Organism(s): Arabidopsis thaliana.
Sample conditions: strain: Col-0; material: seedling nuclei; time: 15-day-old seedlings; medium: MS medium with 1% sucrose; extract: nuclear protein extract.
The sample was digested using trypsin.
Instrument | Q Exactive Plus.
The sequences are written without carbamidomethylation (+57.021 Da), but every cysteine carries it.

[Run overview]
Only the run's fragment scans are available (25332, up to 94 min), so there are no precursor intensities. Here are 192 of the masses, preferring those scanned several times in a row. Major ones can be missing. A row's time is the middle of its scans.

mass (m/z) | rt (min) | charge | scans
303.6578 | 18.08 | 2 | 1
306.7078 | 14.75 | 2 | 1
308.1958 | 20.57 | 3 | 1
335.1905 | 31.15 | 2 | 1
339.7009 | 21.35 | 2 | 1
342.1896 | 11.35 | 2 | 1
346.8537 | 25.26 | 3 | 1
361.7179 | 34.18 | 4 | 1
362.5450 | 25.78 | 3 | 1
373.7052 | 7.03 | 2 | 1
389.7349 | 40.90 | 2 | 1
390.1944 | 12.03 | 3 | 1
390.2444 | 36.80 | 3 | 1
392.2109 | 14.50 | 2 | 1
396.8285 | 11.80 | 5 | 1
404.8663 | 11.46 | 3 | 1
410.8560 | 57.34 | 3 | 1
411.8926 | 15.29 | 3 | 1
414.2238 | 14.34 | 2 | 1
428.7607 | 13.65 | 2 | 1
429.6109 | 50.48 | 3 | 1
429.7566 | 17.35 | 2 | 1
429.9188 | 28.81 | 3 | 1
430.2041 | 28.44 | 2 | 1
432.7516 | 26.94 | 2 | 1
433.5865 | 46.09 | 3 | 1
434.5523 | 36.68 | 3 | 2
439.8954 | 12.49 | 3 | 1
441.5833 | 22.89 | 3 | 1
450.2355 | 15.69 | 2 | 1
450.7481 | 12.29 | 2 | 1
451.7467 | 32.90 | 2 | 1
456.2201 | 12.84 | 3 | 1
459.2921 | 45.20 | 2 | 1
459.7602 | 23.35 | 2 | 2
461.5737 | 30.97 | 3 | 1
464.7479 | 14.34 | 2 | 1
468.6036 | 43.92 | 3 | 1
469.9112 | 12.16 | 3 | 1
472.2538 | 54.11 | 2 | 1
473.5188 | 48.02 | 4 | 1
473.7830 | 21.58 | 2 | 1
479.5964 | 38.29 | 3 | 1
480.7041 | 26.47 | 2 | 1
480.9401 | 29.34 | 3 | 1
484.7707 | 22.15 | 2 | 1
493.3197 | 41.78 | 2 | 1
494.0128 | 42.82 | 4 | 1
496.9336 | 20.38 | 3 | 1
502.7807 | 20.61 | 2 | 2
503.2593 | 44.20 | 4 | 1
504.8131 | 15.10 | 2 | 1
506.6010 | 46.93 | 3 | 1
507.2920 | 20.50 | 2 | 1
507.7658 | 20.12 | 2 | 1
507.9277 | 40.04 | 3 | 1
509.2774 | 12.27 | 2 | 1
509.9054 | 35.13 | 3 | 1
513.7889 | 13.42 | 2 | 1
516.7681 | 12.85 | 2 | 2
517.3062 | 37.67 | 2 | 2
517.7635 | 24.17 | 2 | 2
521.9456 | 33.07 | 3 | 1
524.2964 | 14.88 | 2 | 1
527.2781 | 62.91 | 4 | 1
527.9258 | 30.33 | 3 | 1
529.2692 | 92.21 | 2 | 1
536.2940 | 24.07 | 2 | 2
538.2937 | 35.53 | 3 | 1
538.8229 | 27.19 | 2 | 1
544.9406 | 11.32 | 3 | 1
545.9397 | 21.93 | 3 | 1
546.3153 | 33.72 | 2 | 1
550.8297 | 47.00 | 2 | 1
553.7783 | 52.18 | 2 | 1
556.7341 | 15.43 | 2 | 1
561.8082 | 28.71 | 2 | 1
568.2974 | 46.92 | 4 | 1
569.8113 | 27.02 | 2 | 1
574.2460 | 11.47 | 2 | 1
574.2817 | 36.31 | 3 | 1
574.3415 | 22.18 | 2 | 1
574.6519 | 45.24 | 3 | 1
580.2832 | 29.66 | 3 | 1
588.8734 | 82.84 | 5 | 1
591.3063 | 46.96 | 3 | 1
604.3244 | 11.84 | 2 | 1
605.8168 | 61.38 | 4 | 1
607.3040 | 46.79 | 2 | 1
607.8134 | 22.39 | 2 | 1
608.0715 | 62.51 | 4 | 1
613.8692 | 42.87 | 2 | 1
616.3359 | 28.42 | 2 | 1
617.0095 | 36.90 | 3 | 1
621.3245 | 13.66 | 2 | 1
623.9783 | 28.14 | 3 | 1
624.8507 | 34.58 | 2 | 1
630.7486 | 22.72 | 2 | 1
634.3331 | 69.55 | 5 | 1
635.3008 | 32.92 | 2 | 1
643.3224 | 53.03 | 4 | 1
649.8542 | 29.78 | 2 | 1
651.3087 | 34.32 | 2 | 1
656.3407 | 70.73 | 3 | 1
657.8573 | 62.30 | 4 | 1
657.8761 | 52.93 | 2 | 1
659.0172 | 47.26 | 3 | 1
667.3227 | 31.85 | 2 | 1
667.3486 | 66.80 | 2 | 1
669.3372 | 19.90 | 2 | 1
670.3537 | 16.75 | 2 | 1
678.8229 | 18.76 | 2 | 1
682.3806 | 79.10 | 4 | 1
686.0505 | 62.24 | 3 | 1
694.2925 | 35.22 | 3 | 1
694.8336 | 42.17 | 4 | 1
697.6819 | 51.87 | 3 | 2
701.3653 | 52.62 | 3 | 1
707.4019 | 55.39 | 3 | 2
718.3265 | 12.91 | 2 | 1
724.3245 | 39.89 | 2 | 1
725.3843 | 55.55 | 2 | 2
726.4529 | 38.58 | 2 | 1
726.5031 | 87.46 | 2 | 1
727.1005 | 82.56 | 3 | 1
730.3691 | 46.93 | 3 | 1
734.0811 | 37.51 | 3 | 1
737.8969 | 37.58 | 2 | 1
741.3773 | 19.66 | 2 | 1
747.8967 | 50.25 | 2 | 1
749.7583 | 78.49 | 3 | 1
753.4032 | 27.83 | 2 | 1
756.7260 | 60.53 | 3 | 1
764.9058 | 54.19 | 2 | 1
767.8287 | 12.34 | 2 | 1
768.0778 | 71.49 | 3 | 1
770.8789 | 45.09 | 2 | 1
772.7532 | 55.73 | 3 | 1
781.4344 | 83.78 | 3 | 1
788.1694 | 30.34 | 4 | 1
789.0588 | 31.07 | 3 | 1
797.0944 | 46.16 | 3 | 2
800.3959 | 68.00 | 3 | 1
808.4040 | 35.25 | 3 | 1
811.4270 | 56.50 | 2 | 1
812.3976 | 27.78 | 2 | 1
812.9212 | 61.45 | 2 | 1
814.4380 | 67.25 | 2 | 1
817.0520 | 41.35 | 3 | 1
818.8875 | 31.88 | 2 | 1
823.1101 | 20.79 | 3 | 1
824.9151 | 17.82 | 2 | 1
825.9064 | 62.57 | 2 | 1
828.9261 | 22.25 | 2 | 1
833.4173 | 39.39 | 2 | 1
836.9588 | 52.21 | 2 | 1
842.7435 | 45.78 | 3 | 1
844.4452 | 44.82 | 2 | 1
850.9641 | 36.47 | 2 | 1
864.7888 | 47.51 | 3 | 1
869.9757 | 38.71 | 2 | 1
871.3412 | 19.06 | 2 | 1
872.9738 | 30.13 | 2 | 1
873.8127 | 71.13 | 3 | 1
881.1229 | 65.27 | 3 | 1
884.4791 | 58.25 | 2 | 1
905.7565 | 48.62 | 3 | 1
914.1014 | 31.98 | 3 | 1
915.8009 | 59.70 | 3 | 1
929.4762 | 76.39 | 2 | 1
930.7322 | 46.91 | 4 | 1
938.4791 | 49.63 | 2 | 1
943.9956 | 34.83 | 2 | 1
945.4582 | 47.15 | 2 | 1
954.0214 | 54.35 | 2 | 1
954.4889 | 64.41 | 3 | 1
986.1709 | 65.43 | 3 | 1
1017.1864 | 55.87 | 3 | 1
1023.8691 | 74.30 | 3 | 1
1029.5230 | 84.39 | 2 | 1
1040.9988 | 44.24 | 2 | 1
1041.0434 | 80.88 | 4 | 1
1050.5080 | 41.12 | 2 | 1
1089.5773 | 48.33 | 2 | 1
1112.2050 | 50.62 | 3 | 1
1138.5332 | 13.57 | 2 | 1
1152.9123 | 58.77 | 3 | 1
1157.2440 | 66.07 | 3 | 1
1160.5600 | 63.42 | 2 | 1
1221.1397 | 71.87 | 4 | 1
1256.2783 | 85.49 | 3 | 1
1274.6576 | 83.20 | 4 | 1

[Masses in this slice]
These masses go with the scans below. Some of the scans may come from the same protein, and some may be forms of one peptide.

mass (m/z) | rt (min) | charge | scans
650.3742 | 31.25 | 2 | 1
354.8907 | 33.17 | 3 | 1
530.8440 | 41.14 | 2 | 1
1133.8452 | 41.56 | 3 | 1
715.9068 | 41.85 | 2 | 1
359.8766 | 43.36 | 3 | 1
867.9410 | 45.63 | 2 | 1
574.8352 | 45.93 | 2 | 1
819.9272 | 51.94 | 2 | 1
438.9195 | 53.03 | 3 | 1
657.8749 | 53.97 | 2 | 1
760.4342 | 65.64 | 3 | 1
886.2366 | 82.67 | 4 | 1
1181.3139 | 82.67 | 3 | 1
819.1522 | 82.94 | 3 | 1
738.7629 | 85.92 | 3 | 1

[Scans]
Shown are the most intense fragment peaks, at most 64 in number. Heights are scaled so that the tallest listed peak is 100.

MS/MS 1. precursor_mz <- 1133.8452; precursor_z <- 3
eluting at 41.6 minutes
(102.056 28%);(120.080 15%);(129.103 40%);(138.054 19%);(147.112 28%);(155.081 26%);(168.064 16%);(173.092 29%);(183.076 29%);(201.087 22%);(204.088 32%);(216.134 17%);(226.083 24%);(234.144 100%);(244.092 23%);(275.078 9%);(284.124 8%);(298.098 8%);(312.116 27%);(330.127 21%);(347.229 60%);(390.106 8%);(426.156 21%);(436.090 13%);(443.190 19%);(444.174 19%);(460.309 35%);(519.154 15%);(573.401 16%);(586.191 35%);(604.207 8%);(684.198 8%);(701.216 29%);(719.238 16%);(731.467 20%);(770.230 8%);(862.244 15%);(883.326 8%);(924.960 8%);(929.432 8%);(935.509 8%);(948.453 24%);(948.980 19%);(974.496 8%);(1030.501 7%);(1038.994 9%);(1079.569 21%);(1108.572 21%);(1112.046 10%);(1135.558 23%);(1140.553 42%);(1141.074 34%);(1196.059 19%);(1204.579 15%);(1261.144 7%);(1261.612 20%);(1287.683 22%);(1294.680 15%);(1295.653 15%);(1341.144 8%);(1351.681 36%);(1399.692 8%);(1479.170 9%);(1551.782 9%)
Labelled peaks:
a1	102.06
imm(F)	120.08
y1-H2O	129.10
y1	147.11
a2	173.09
b2-H2O	183.08
b2	201.09
y2-H2O	216.13
internal-EN-H2O	226.08
y2	234.14
internal-EN	244.09
internal-NC	275.08
internal-CH	298.10
b3-H2O	312.12
b3	330.13
y3	347.23
internal-NCD	390.11
b4-H2O	426.16
b4	444.17
y4	460.31
y5	573.40
b5-H2O	586.19
b5	604.21
b6-H2O	701.22
b6	719.24
y7	731.47
b7-NH3	862.24
y19++	924.96
y9	935.51
y20++	974.50
y11	1079.57
y22++	1112.05
y23++	1140.55
y24-NH3++	1196.06
y24++	1204.58
y25++	1261.14
y15-CH4SO	1287.68
y14	1294.68
y26++	1341.14
y15	1351.68
y17	1551.78
Call: EAENCDCLQGFQVCHSLGGGTGSGM[Oxidation]GTLLISK - 99%
From: Tubulin beta-3 chain (TUBB3, Q9ASR0) (or a close relative)

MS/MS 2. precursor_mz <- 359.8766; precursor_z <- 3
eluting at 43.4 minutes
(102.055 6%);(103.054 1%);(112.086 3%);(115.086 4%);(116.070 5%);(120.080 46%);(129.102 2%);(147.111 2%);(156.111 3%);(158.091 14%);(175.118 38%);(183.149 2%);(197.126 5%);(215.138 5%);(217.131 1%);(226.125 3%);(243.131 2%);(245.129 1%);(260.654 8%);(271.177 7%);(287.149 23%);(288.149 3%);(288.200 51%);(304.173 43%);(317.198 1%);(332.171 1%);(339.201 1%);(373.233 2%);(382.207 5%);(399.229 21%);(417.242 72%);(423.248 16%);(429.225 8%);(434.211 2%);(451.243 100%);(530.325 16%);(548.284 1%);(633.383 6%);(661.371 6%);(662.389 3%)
Labelled peaks:
imm(E)	102.06
imm(R-NH3)	112.09
imm(F)	120.08
y1-NH3	158.09
y1	175.12
internal-LE-CO	215.14
internal-FP-CO	217.13
b3++	226.13
internal-LE	243.13
internal-FP	245.13
y2-NH3	271.18
b2-NH3	287.15
y2	288.20
b2	304.17
y3-H2O	399.23
y3	417.24
a3	423.25
b3-NH3	434.21
b3	451.24
y4	530.33
a5	633.38
b5	661.37
Call: FRFPLELR - 99%
From: Protein PLASTID TRANSCRIPTIONALLY ACTIVE 10 (PTAC10, F4JF21)

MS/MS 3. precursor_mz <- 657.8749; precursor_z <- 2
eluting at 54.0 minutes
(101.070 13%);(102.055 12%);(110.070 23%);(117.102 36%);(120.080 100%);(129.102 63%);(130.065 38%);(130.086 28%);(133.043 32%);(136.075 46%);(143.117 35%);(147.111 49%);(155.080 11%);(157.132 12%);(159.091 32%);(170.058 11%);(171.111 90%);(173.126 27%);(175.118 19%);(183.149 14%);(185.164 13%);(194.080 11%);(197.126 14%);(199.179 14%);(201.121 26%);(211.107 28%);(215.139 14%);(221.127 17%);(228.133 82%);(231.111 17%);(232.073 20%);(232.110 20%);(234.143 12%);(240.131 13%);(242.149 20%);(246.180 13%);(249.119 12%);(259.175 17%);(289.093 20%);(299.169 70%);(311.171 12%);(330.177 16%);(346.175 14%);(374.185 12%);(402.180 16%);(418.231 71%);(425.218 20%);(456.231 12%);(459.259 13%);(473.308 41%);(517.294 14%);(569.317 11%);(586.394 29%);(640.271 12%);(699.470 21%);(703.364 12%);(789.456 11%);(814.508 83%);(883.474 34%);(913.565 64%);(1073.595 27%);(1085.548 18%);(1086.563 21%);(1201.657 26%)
Labelled peaks:
y1-H2O	129.10
y1-NH3	130.09
imm(C(cam))	133.04
a2	143.12
y1	147.11
b2	171.11
b3	242.15
y2	246.18
internal-GAC	289.09
a4	374.19
b4	402.18
y5	473.31
y6	586.39
y7	699.47
y8	814.51
y9	913.57
y10	1073.60
y12	1201.66
Call: LGACVDLLGGLVK - 99%
From: Bifunctional inhibitor/plant lipid transfer protein/seed storage helical domain-containing protein (AN1_LOCUS7698, A0A654ESF6)
Likely co-fragmented peptide: VQAMPTFIFMK [z=2] - b2 228.13, b3 299.17, y3 425.22, y7 883.47, y9 1085.55

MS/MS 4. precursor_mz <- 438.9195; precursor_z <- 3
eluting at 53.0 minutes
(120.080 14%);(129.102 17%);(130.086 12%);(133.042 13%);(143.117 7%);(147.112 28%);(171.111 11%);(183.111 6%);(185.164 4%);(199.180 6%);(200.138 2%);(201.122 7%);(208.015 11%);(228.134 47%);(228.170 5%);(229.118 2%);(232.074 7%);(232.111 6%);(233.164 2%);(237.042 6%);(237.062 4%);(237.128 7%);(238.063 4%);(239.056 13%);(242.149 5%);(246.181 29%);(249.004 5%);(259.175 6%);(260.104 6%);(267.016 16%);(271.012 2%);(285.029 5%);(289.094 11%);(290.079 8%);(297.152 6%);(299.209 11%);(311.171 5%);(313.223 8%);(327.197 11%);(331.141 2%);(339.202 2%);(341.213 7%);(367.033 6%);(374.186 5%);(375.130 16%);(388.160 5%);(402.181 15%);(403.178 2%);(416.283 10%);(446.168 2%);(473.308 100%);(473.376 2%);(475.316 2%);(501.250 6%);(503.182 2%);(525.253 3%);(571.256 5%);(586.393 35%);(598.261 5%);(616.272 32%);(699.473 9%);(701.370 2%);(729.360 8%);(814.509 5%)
Same neutral mass as scan 3, at another charge. The peaks in common include that scan's b3, b4, y1, y2, y5, y6, y7 and y8.
Labelled peaks:
y1-H2O	129.10
y1-NH3	130.09
imm(C(cam))	133.04
a2	143.12
y1	147.11
b2	171.11
y4-NH3++	200.14
internal-DL-CO	201.12
internal-LGG	228.13
y2-H2O	228.17
internal-DL	229.12
internal-AC	232.07
internal-CV-CO	232.11
b3	242.15
y2	246.18
internal-CV	260.10
internal-GAC	289.09
internal-ACV	331.14
a4	374.19
b4	402.18
y4	416.28
internal-ACVD	446.17
y5	473.31
b5	501.25
y6	586.39
b6-H2O	598.26
b6	616.27
y7	699.47
a7	701.37
b7	729.36
y8	814.51
Call: LGACVDLLGGLVK - 99%
From: Bifunctional inhibitor/plant lipid transfer protein/seed storage helical domain-containing protein (AN1_LOCUS7698, A0A654ESF6)

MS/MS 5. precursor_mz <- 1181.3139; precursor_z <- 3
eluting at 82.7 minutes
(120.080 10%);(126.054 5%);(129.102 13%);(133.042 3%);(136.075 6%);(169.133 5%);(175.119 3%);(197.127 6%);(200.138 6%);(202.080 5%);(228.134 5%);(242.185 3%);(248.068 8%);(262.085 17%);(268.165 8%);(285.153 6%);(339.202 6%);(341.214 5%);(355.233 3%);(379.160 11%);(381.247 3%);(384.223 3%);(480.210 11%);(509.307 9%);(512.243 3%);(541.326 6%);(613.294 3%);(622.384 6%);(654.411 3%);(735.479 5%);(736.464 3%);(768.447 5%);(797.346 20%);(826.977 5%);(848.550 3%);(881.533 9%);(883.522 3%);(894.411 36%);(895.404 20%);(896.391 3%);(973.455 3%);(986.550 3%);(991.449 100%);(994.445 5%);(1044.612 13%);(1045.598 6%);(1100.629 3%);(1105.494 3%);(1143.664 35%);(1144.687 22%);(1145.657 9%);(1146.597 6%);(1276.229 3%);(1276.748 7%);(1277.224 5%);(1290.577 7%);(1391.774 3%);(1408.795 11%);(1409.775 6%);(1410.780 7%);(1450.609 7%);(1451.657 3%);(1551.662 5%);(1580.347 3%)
Labelled peaks:
imm(C(cam))	133.04
imm(Y)	136.08
internal-VP-CO	169.13
internal-VP	197.13
internal-KA	200.14
internal-LN	228.13
b2	242.19
internal-CS	248.07
internal-TC	262.09
internal-PVA	268.17
internal-LNL	341.21
internal-LQL	355.23
y3	379.16
internal-PVAL	381.25
y4	480.21
internal-PVALQ	509.31
internal-PPPGY	512.24
b5	541.33
internal-PPPGYT	613.29
internal-PVALQL	622.38
b6	654.41
b7	768.45
y7	797.35
b8	881.53
y8	894.41
y9-H2O	973.46
y9	991.45
b9	1044.61
y10	1105.49
b10	1143.66
b23++	1276.23
y13	1450.61
y14	1551.66
Call: LKALDLNLYVPVALQLLLTCGKNPPPGYTCSI - 90%
From: Bifunctional inhibitor/plant lipid transfer protein/seed storage helical domain-containing protein (AN1_LOCUS7698, A0A654ESF6)

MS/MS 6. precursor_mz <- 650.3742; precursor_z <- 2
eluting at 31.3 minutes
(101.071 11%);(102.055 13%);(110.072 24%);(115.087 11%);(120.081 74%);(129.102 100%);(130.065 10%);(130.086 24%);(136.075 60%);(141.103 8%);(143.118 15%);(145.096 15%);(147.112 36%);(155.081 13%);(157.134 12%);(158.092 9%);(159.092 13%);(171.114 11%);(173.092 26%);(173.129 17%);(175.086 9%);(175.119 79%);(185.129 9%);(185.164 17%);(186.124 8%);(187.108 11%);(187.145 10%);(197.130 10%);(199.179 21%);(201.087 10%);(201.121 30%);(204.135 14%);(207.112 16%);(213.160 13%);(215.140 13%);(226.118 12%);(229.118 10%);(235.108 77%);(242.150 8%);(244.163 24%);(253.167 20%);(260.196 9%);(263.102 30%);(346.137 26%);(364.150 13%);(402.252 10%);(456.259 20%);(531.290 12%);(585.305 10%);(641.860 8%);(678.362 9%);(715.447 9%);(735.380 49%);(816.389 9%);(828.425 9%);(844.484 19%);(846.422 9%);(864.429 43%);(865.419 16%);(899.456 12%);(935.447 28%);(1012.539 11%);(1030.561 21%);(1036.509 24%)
Labelled peaks:
imm(E)	102.06
y1-NH3	158.09
y1	175.12
b2-NH3	253.17
b4	456.26
b5	585.31
parent-NH3++	641.86
y6	715.45
y7	844.48
b8	899.46
b9	1012.54
y9	1030.56
Call: IRADEISNIIR - 99%
From: ATP synthase subunit alpha, chloroplastic (atpA, P56757)

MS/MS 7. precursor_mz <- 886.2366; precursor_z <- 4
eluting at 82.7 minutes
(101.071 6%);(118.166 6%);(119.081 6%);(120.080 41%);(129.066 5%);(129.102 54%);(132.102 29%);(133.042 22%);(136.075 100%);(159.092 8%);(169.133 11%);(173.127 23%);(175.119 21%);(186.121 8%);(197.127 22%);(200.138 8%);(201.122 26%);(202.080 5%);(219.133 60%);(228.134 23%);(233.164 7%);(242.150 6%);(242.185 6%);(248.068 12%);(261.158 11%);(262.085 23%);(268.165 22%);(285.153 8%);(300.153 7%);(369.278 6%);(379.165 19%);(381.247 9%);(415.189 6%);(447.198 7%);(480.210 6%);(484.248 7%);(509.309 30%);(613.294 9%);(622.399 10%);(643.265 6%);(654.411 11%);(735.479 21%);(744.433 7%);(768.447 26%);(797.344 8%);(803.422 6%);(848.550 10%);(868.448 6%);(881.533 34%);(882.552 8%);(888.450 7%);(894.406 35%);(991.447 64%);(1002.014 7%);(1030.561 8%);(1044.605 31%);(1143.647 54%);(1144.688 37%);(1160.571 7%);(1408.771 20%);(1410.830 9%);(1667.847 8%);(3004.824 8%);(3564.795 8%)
The same neutral mass as scan 5, in a different charge state and at about the same time. Recurring here: that scan's b7, b8, b9, y3, y4, y7, y8 and y9.
Labelled peaks:
imm(Q)	101.07
y1	132.10
imm(C(cam))	133.04
imm(Y)	136.08
internal-VP-CO	169.13
internal-GK	186.12
internal-VP	197.13
internal-KA	200.14
y2-H2O	201.12
y2	219.13
internal-LN	228.13
internal-LQ	242.15
b2	242.19
internal-CS	248.07
internal-TC	262.09
internal-PVA	268.17
internal-ALD	300.15
y3	379.17
internal-PVAL	381.25
internal-TCGK	447.20
y4	480.21
internal-PVALQ	509.31
internal-PPPGYT	613.29
y5	643.27
b6	654.41
b7	768.45
y7	797.34
b8	881.53
y8	894.41
y9	991.45
b9	1044.61
b13	1410.83
Call: LKALDLNLYVPVALQLLLTCGKNPPPGYTCSI - 90%
From: Bifunctional inhibitor/plant lipid transfer protein/seed storage helical domain-containing protein (AN1_LOCUS7698, A0A654ESF6)

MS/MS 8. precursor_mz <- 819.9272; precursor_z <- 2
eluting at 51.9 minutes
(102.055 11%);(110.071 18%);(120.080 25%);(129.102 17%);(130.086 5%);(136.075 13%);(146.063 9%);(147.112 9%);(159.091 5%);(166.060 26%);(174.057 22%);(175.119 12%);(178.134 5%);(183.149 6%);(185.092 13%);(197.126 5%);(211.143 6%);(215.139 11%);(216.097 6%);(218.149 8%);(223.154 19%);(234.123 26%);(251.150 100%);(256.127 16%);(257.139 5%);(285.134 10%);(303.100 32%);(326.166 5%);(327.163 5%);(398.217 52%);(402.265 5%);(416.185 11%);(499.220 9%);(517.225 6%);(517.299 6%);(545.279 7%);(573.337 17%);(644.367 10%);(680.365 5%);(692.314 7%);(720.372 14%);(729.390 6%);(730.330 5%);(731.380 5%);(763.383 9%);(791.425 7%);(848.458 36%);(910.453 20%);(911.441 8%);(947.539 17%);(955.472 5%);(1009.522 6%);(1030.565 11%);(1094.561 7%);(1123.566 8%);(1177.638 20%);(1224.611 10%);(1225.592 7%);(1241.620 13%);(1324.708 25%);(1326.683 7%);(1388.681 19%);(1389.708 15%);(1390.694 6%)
Labelled peaks:
imm(H)	110.07
imm(F)	120.08
y1	175.12
internal-PL-CO	183.15
internal-LT-H2O	197.13
internal-PL	211.14
internal-LT	215.14
a2	223.15
b2	251.15
internal-HF-CO	257.14
internal-HF	285.13
b3	398.22
b4	545.28
y5	573.34
y6	644.37
b5	692.31
y13-CH4SO++	731.38
y13++	763.38
y8	848.46
y9	947.54
y10-CH4SO	1030.57
y10	1094.56
y11-CH4SO	1177.64
y11-NH3	1224.61
y11	1241.62
y12	1388.68
Call: LHFFM[Oxidation]VGFAPLTSR - 99%
From: Tubulin beta-3 chain (TUBB3, Q9ASR0) (or a close relative)

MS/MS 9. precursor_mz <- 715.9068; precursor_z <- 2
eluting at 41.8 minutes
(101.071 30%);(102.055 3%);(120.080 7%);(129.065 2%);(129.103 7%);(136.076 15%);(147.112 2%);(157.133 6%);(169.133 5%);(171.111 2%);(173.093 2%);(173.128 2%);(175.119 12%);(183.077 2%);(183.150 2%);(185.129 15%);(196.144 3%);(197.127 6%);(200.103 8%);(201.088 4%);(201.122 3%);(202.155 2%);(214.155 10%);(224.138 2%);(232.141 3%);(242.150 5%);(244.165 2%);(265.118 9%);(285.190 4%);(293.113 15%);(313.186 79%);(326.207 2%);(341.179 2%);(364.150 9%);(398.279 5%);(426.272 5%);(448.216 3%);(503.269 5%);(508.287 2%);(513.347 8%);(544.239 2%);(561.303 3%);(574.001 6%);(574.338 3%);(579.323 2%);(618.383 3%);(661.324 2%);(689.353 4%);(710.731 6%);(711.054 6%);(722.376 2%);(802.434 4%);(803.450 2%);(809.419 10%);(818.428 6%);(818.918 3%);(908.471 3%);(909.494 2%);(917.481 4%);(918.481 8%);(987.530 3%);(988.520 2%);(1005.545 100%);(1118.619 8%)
Labelled peaks:
imm(Q)	101.07
imm(Y)	136.08
a2	157.13
internal-PV-CO	169.13
internal-LG	171.11
y1	175.12
b2	185.13
internal-PV	197.13
internal-AQ	200.10
internal-QI-CO	214.16
y2	232.14
internal-QI	242.15
a3	285.19
b3	313.19
b4	426.27
y9++	503.27
y4	508.29
y5	579.32
y6	722.38
y7	809.42
y8	908.47
y9-H2O	987.53
y9-NH3	988.52
y9	1005.55
y10	1118.62
Call: IAQIPVSE[Methyl]AYLGR - 90%
From: ATP synthase subunit alpha, chloroplastic (atpA, P56757)

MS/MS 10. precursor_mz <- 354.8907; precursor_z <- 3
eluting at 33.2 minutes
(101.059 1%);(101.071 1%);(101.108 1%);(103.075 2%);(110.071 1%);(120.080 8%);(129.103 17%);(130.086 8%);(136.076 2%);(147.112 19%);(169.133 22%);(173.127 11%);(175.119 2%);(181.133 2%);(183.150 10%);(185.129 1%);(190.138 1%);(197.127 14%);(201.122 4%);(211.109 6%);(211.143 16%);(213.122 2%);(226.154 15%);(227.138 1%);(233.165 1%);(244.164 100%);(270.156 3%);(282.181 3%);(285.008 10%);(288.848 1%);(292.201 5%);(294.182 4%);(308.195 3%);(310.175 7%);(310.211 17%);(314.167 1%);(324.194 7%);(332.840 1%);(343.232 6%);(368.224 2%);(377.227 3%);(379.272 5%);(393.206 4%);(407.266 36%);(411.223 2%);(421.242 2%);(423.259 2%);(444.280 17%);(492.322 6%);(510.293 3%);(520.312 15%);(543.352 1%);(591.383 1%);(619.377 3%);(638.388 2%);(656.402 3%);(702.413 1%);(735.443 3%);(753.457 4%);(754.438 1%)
Labelled peaks:
imm(K)	101.11
y1-H2O	129.10
y1-NH3	130.09
y1	147.11
internal-PV-CO	169.13
internal-VT-CO	173.13
a2	183.15
internal-P[Oxidation]V-CO	185.13
internal-PV	197.13
internal-VT	201.12
b2	211.14
internal-P[Oxidation]V	213.12
y2-H2O	226.15
y2-NH3	227.14
y2	244.16
b3-H2O	292.20
internal-PVP	294.18
internal-VPP[Oxidation]	310.18
b3	310.21
y3	343.23
y7-H2O++	368.22
y7++	377.23
a4	379.27
b4	407.27
internal-PP[Oxidation]VT	411.22
y4	444.28
internal-PP[Oxidation]VTV	510.29
b5	520.31
y5	543.35
a6	591.38
b6	619.38
y6-H2O	638.39
y6	656.40
b7-H2O	702.41
y7-H2O	735.44
Call: LPVPP[Oxidation]VTVPK - 70% / LPVP[Oxidation]PVTVPK - 20%
Positional isomers that this scan does not fully resolve.
From: Bifunctional inhibitor/plant lipid transfer protein/seed storage helical domain-containing protein (AN1_LOCUS7698, A0A654ESF6)

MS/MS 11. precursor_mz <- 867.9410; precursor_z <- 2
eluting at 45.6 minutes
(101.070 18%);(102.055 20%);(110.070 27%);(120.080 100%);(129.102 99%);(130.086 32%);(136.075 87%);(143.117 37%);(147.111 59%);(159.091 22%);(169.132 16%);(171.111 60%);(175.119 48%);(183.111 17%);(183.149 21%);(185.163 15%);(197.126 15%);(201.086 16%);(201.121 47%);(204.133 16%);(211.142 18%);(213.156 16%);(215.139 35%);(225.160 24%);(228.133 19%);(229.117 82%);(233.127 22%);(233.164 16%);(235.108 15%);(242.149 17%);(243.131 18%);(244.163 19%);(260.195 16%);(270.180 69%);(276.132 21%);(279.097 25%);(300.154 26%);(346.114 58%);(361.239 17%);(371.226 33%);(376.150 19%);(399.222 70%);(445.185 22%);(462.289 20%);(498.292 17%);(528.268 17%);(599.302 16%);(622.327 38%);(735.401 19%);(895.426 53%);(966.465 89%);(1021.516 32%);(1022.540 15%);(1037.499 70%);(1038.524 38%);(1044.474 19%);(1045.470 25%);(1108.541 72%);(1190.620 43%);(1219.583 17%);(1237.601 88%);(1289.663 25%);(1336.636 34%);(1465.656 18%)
Labelled peaks:
imm(E)	102.06
y1-H2O	129.10
y1-NH3	130.09
a2	143.12
y1	147.11
b2	171.11
y2	260.20
b3	270.18
internal-VEA	300.15
y3	361.24
a4	371.23
b4	399.22
y4	462.29
b5	498.29
y5	622.33
y6	735.40
y7	895.43
y8	966.47
y9	1037.50
y10	1108.54
y11-H2O	1219.58
y11	1237.60
y12	1336.64
Call: GLVEVEAAACLCTTLK - 99%
From: Bifunctional inhibitor/plant lipid transfer protein/seed storage helical domain-containing protein (AN1_LOCUS7698, A0A654ESF6)

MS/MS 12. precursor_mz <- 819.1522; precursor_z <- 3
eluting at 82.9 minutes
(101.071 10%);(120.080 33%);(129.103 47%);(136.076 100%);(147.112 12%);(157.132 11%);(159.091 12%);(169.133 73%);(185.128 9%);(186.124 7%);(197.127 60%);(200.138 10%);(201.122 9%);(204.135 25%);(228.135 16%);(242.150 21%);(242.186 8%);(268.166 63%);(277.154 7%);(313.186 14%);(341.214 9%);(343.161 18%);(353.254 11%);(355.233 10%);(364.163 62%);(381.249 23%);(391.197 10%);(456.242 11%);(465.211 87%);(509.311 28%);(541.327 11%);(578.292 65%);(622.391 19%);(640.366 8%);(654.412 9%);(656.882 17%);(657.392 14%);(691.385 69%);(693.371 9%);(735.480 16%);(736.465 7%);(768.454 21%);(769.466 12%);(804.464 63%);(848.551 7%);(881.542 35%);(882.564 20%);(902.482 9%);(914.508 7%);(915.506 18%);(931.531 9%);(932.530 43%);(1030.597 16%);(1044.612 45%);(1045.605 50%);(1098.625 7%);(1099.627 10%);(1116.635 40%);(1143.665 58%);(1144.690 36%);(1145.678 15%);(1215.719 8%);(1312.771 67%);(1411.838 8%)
Against scan 7, the neutral mass is about 1086.48 Da lighter. Shared peaks include that scan's b2, b6, b7, b8 and b9.
Labelled peaks:
imm(Q)	101.07
y1-H2O	129.10
imm(Y)	136.08
y1	147.11
internal-AL-CO	157.13
internal-VP-CO	169.13
internal-AL	185.13
y2-H2O	186.12
internal-VP	197.13
internal-KA	200.14
y2	204.14
internal-LN	228.14
internal-LQ	242.15
b2	242.19
internal-PVA	268.17
internal-LY	277.15
internal-ALQ	313.19
internal-DLN	343.16
internal-LQL	355.23
y3	364.16
internal-PVAL	381.25
internal-NLY	391.20
internal-LDLN	456.24
y4	465.21
internal-PVALQ	509.31
b5	541.33
y5	578.29
internal-PVALQL	622.39
b6	654.41
y12++	656.88
y6	691.39
b7	768.45
y7	804.46
b8	881.54
y8-H2O	914.51
y8-NH3	915.51
y8	932.53
b9	1044.61
y9	1045.61
y10-H2O	1098.63
y10-NH3	1099.63
y10	1116.64
b10	1143.67
y11	1215.72
y12	1312.77
y13	1411.84
Call: LKALDLNLYVPVALQLLLTCGK - 99%
From: Bifunctional inhibitor/plant lipid transfer protein/seed storage helical domain-containing protein (AN1_LOCUS7698, A0A654ESF6)

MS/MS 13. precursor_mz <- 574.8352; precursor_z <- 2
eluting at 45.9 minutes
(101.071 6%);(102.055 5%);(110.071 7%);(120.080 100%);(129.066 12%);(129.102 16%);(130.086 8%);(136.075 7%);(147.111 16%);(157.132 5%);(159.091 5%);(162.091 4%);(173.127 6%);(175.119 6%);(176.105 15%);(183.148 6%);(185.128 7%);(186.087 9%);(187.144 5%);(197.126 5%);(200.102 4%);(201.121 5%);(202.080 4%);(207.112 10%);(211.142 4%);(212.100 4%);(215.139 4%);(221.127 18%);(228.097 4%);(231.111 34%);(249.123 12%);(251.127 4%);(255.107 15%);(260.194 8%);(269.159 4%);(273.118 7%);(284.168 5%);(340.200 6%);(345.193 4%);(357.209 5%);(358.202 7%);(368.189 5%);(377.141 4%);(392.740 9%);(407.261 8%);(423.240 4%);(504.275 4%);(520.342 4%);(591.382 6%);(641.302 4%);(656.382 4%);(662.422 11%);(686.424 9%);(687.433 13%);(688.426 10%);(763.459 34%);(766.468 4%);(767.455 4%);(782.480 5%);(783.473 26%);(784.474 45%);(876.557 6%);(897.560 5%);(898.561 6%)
Labelled peaks:
a2	101.07
imm(F)	120.08
b2	129.07
y1-H2O	129.10
y1-NH3	130.09
y1	147.11
b3	186.09
internal-GGS	202.08
b4-H2O	255.11
y2	260.19
b4	273.12
internal-ITAA	357.21
b5-H2O	368.19
y3	407.26
y4	520.34
y5	591.38
y6	662.42
y7	763.46
y8	876.56
Call: AGGSITAALFLK - 99%
From: Leucine aminopeptidase 1 (LAP1, P30184) (or a close relative)

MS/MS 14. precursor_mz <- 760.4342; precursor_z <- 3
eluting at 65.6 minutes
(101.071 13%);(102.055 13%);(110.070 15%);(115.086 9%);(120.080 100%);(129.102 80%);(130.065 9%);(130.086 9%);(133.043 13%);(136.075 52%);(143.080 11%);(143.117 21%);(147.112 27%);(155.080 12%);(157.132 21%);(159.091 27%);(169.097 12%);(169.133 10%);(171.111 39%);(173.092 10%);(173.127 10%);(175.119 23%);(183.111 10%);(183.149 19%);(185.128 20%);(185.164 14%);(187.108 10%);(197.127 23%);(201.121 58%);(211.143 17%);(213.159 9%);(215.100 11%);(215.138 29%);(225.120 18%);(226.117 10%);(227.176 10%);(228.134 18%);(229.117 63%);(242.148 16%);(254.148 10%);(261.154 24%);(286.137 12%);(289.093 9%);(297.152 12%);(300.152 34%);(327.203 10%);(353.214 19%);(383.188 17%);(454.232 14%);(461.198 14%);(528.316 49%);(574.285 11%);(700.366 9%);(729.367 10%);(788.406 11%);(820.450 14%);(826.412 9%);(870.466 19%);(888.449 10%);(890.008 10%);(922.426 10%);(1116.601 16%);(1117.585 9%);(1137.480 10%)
Against scan 4, the neutral mass is about 964.54 Da heavier. Recurring here: that scan's b2, b3, b7 and y1.
Labelled peaks:
y1-H2O	129.10
y1-NH3	130.09
imm(C(cam))	133.04
a2	143.12
y1	147.11
b2	171.11
b3	242.15
y2	261.15
y5	528.32
y7	700.37
b7	729.37
y9	870.47
y18++	890.01
Call: LGACVDLLGGLVKIGLGDPAVNK - 90%
From: Bifunctional inhibitor/plant lipid transfer protein/seed storage helical domain-containing protein (AN1_LOCUS7698, A0A654ESF6)

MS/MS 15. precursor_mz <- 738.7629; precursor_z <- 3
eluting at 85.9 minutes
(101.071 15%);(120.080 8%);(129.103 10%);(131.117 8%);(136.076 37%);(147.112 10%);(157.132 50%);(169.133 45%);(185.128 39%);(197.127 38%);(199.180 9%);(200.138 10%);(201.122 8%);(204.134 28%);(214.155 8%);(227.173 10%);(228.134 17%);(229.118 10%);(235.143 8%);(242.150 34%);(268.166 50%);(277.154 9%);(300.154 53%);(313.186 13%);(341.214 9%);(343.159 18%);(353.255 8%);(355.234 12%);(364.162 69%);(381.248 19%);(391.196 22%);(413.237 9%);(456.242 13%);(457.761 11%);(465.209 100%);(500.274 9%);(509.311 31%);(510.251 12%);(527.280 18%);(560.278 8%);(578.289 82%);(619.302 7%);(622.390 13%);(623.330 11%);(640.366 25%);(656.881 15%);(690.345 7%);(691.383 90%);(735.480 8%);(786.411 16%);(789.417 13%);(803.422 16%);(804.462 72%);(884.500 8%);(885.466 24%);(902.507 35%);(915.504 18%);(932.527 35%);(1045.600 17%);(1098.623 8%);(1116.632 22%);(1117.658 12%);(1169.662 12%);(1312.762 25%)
Compared with scan 12, the neutral mass is about 241.17 Da lighter. The peaks in common include that scan's y5, y6, y7, y8, y9, y10, y12 and y12++. Shifted by that mass: scan 12's b5 to 300.15 (b3 here), b6 to 413.24 (b4 here), b7 to 527.28 (b5 here), b8 to 640.37 (b6 here), b10 to 902.51 (b8 here).
Labelled peaks:
imm(Q)	101.07
y1-H2O	129.10
imm(Y)	136.08
y1	147.11
a2	157.13
internal-VP-CO	169.13
b2	185.13
internal-VP	197.13
internal-LL-CO	199.18
internal-LN-CO	200.14
internal-LD-CO	201.12
y2	204.13
internal-LQ-CO	214.16
internal-LL	227.17
internal-LN	228.13
internal-LD	229.12
internal-LQ	242.15
internal-PVA	268.17
internal-LY	277.15
b3	300.15
internal-ALQ	313.19
internal-LNL	341.21
internal-DLN	343.16
internal-LQL	355.23
y3	364.16
internal-PVAL	381.25
internal-NLY	391.20
b4	413.24
internal-LDLN	456.24
y8-H2O++	457.76
y4	465.21
b5-NH3	510.25
b5	527.28
y5-H2O	560.28
y5	578.29
internal-PVALQL	622.39
b6-NH3	623.33
b6	640.37
y12++	656.88
y6	691.38
b7-NH3	786.41
b7	803.42
y7	804.46
b8-H2O	884.50
b8-NH3	885.47
b8	902.51
y8-NH3	915.50
y8	932.53
y9	1045.60
b10	1098.62
y10	1116.63
b11	1169.66
y12	1312.76
Call: ALDLNLYVPVALQLLLTCGK - 99%
From: Bifunctional inhibitor/plant lipid transfer protein/seed storage helical domain-containing protein (AN1_LOCUS7698, A0A654ESF6)

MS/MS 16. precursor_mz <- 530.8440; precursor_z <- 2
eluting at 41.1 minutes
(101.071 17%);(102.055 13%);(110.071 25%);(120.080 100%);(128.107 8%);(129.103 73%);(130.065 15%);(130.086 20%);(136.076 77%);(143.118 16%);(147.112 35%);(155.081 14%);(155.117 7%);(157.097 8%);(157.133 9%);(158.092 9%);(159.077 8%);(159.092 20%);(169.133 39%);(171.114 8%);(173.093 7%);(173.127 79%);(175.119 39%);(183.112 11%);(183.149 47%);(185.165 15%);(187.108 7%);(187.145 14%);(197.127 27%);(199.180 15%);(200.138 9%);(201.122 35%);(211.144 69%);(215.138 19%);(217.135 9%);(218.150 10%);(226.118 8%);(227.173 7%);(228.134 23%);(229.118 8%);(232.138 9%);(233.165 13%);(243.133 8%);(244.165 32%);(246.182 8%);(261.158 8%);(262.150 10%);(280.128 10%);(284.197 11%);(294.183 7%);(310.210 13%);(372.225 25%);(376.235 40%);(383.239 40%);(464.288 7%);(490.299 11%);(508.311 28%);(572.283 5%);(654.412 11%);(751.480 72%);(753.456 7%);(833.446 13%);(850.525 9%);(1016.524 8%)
Labelled peaks:
y1-H2O	129.10
y1-NH3	130.09
y1	147.11
a2	183.15
b2	211.14
y2	244.17
b3	310.21
y7++	376.24
internal-PVPPV	490.30
internal-PPVTI	508.31
y6	654.41
y7	751.48
y8	850.53
Call: LPVPPVTIPK - 95%
From: Bifunctional inhibitor/plant lipid transfer protein/seed storage helical domain-containing protein (AN1_LOCUS7698, A0A654ESF6)

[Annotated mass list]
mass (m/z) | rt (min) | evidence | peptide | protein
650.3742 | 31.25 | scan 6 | IRADEISNIIR | atpA
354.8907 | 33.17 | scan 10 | LPVPP[Oxidation]VTVPK (site uncertain) | Bifunctional inhibitor/plant lipid transfer protein/seed storage helical domain-containing protein (A0A654ESF6)
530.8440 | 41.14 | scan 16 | LPVPPVTIPK | Bifunctional inhibitor/plant lipid transfer protein/seed storage helical domain-containing protein (A0A654ESF6)
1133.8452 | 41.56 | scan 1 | EAENCDCLQGFQVCHSLGGGTGSGM[Oxidation]GTLLISK | TUBB3 (or a close relative)
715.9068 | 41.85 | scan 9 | IAQIPVSE[Methyl]AYLGR | atpA
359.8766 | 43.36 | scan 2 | FRFPLELR | PTAC10
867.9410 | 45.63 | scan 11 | GLVEVEAAACLCTTLK | Bifunctional inhibitor/plant lipid transfer protein/seed storage helical domain-containing protein (A0A654ESF6)
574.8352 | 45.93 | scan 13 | AGGSITAALFLK | LAP1 (or a close relative)
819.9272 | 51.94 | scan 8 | LHFFM[Oxidation]VGFAPLTSR | TUBB3 (or a close relative)
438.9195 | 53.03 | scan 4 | LGACVDLLGGLVK | Bifunctional inhibitor/plant lipid transfer protein/seed storage helical domain-containing protein (A0A654ESF6)
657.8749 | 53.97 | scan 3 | LGACVDLLGGLVK | Bifunctional inhibitor/plant lipid transfer protein/seed storage helical domain-containing protein (A0A654ESF6)
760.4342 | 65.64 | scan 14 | LGACVDLLGGLVKIGLGDPAVNK | Bifunctional inhibitor/plant lipid transfer protein/seed storage helical domain-containing protein (A0A654ESF6)
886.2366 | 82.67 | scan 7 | LKALDLNLYVPVALQLLLTCGKNPPPGYTCSI | Bifunctional inhibitor/plant lipid transfer protein/seed storage helical domain-containing protein (A0A654ESF6)
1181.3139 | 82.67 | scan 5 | LKALDLNLYVPVALQLLLTCGKNPPPGYTCSI | Bifunctional inhibitor/plant lipid transfer protein/seed storage helical domain-containing protein (A0A654ESF6)
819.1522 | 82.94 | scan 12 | LKALDLNLYVPVALQLLLTCGK | Bifunctional inhibitor/plant lipid transfer protein/seed storage helical domain-containing protein (A0A654ESF6)
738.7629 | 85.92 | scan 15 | ALDLNLYVPVALQLLLTCGK | Bifunctional inhibitor/plant lipid transfer protein/seed storage helical domain-containing protein (A0A654ESF6)

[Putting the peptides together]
- Scans 1 and 8: 2 peptides of Tubulin beta-3 chain (TUBB3, Q9ASR0). These scans cover residues 123-154 and 263-276 of its 450 residues. Each could also come from a close relative.
- Scans 3, 4, 5, 7, 10, 11, 12, 14, 15 and 16: 8 peptides of Bifunctional inhibitor/plant lipid transfer protein/seed storage helical domain-containing protein (AN1_LOCUS7698, A0A654ESF6). These scans cover residues 46-55, 76-85, 215-237 and 244-291 of its 291 residues.
- Scans 6 and 9: 2 peptides of ATP synthase subunit alpha, chloroplastic (atpA, P56757). These scans cover residues 4-14 and 95-107 of its 507 residues.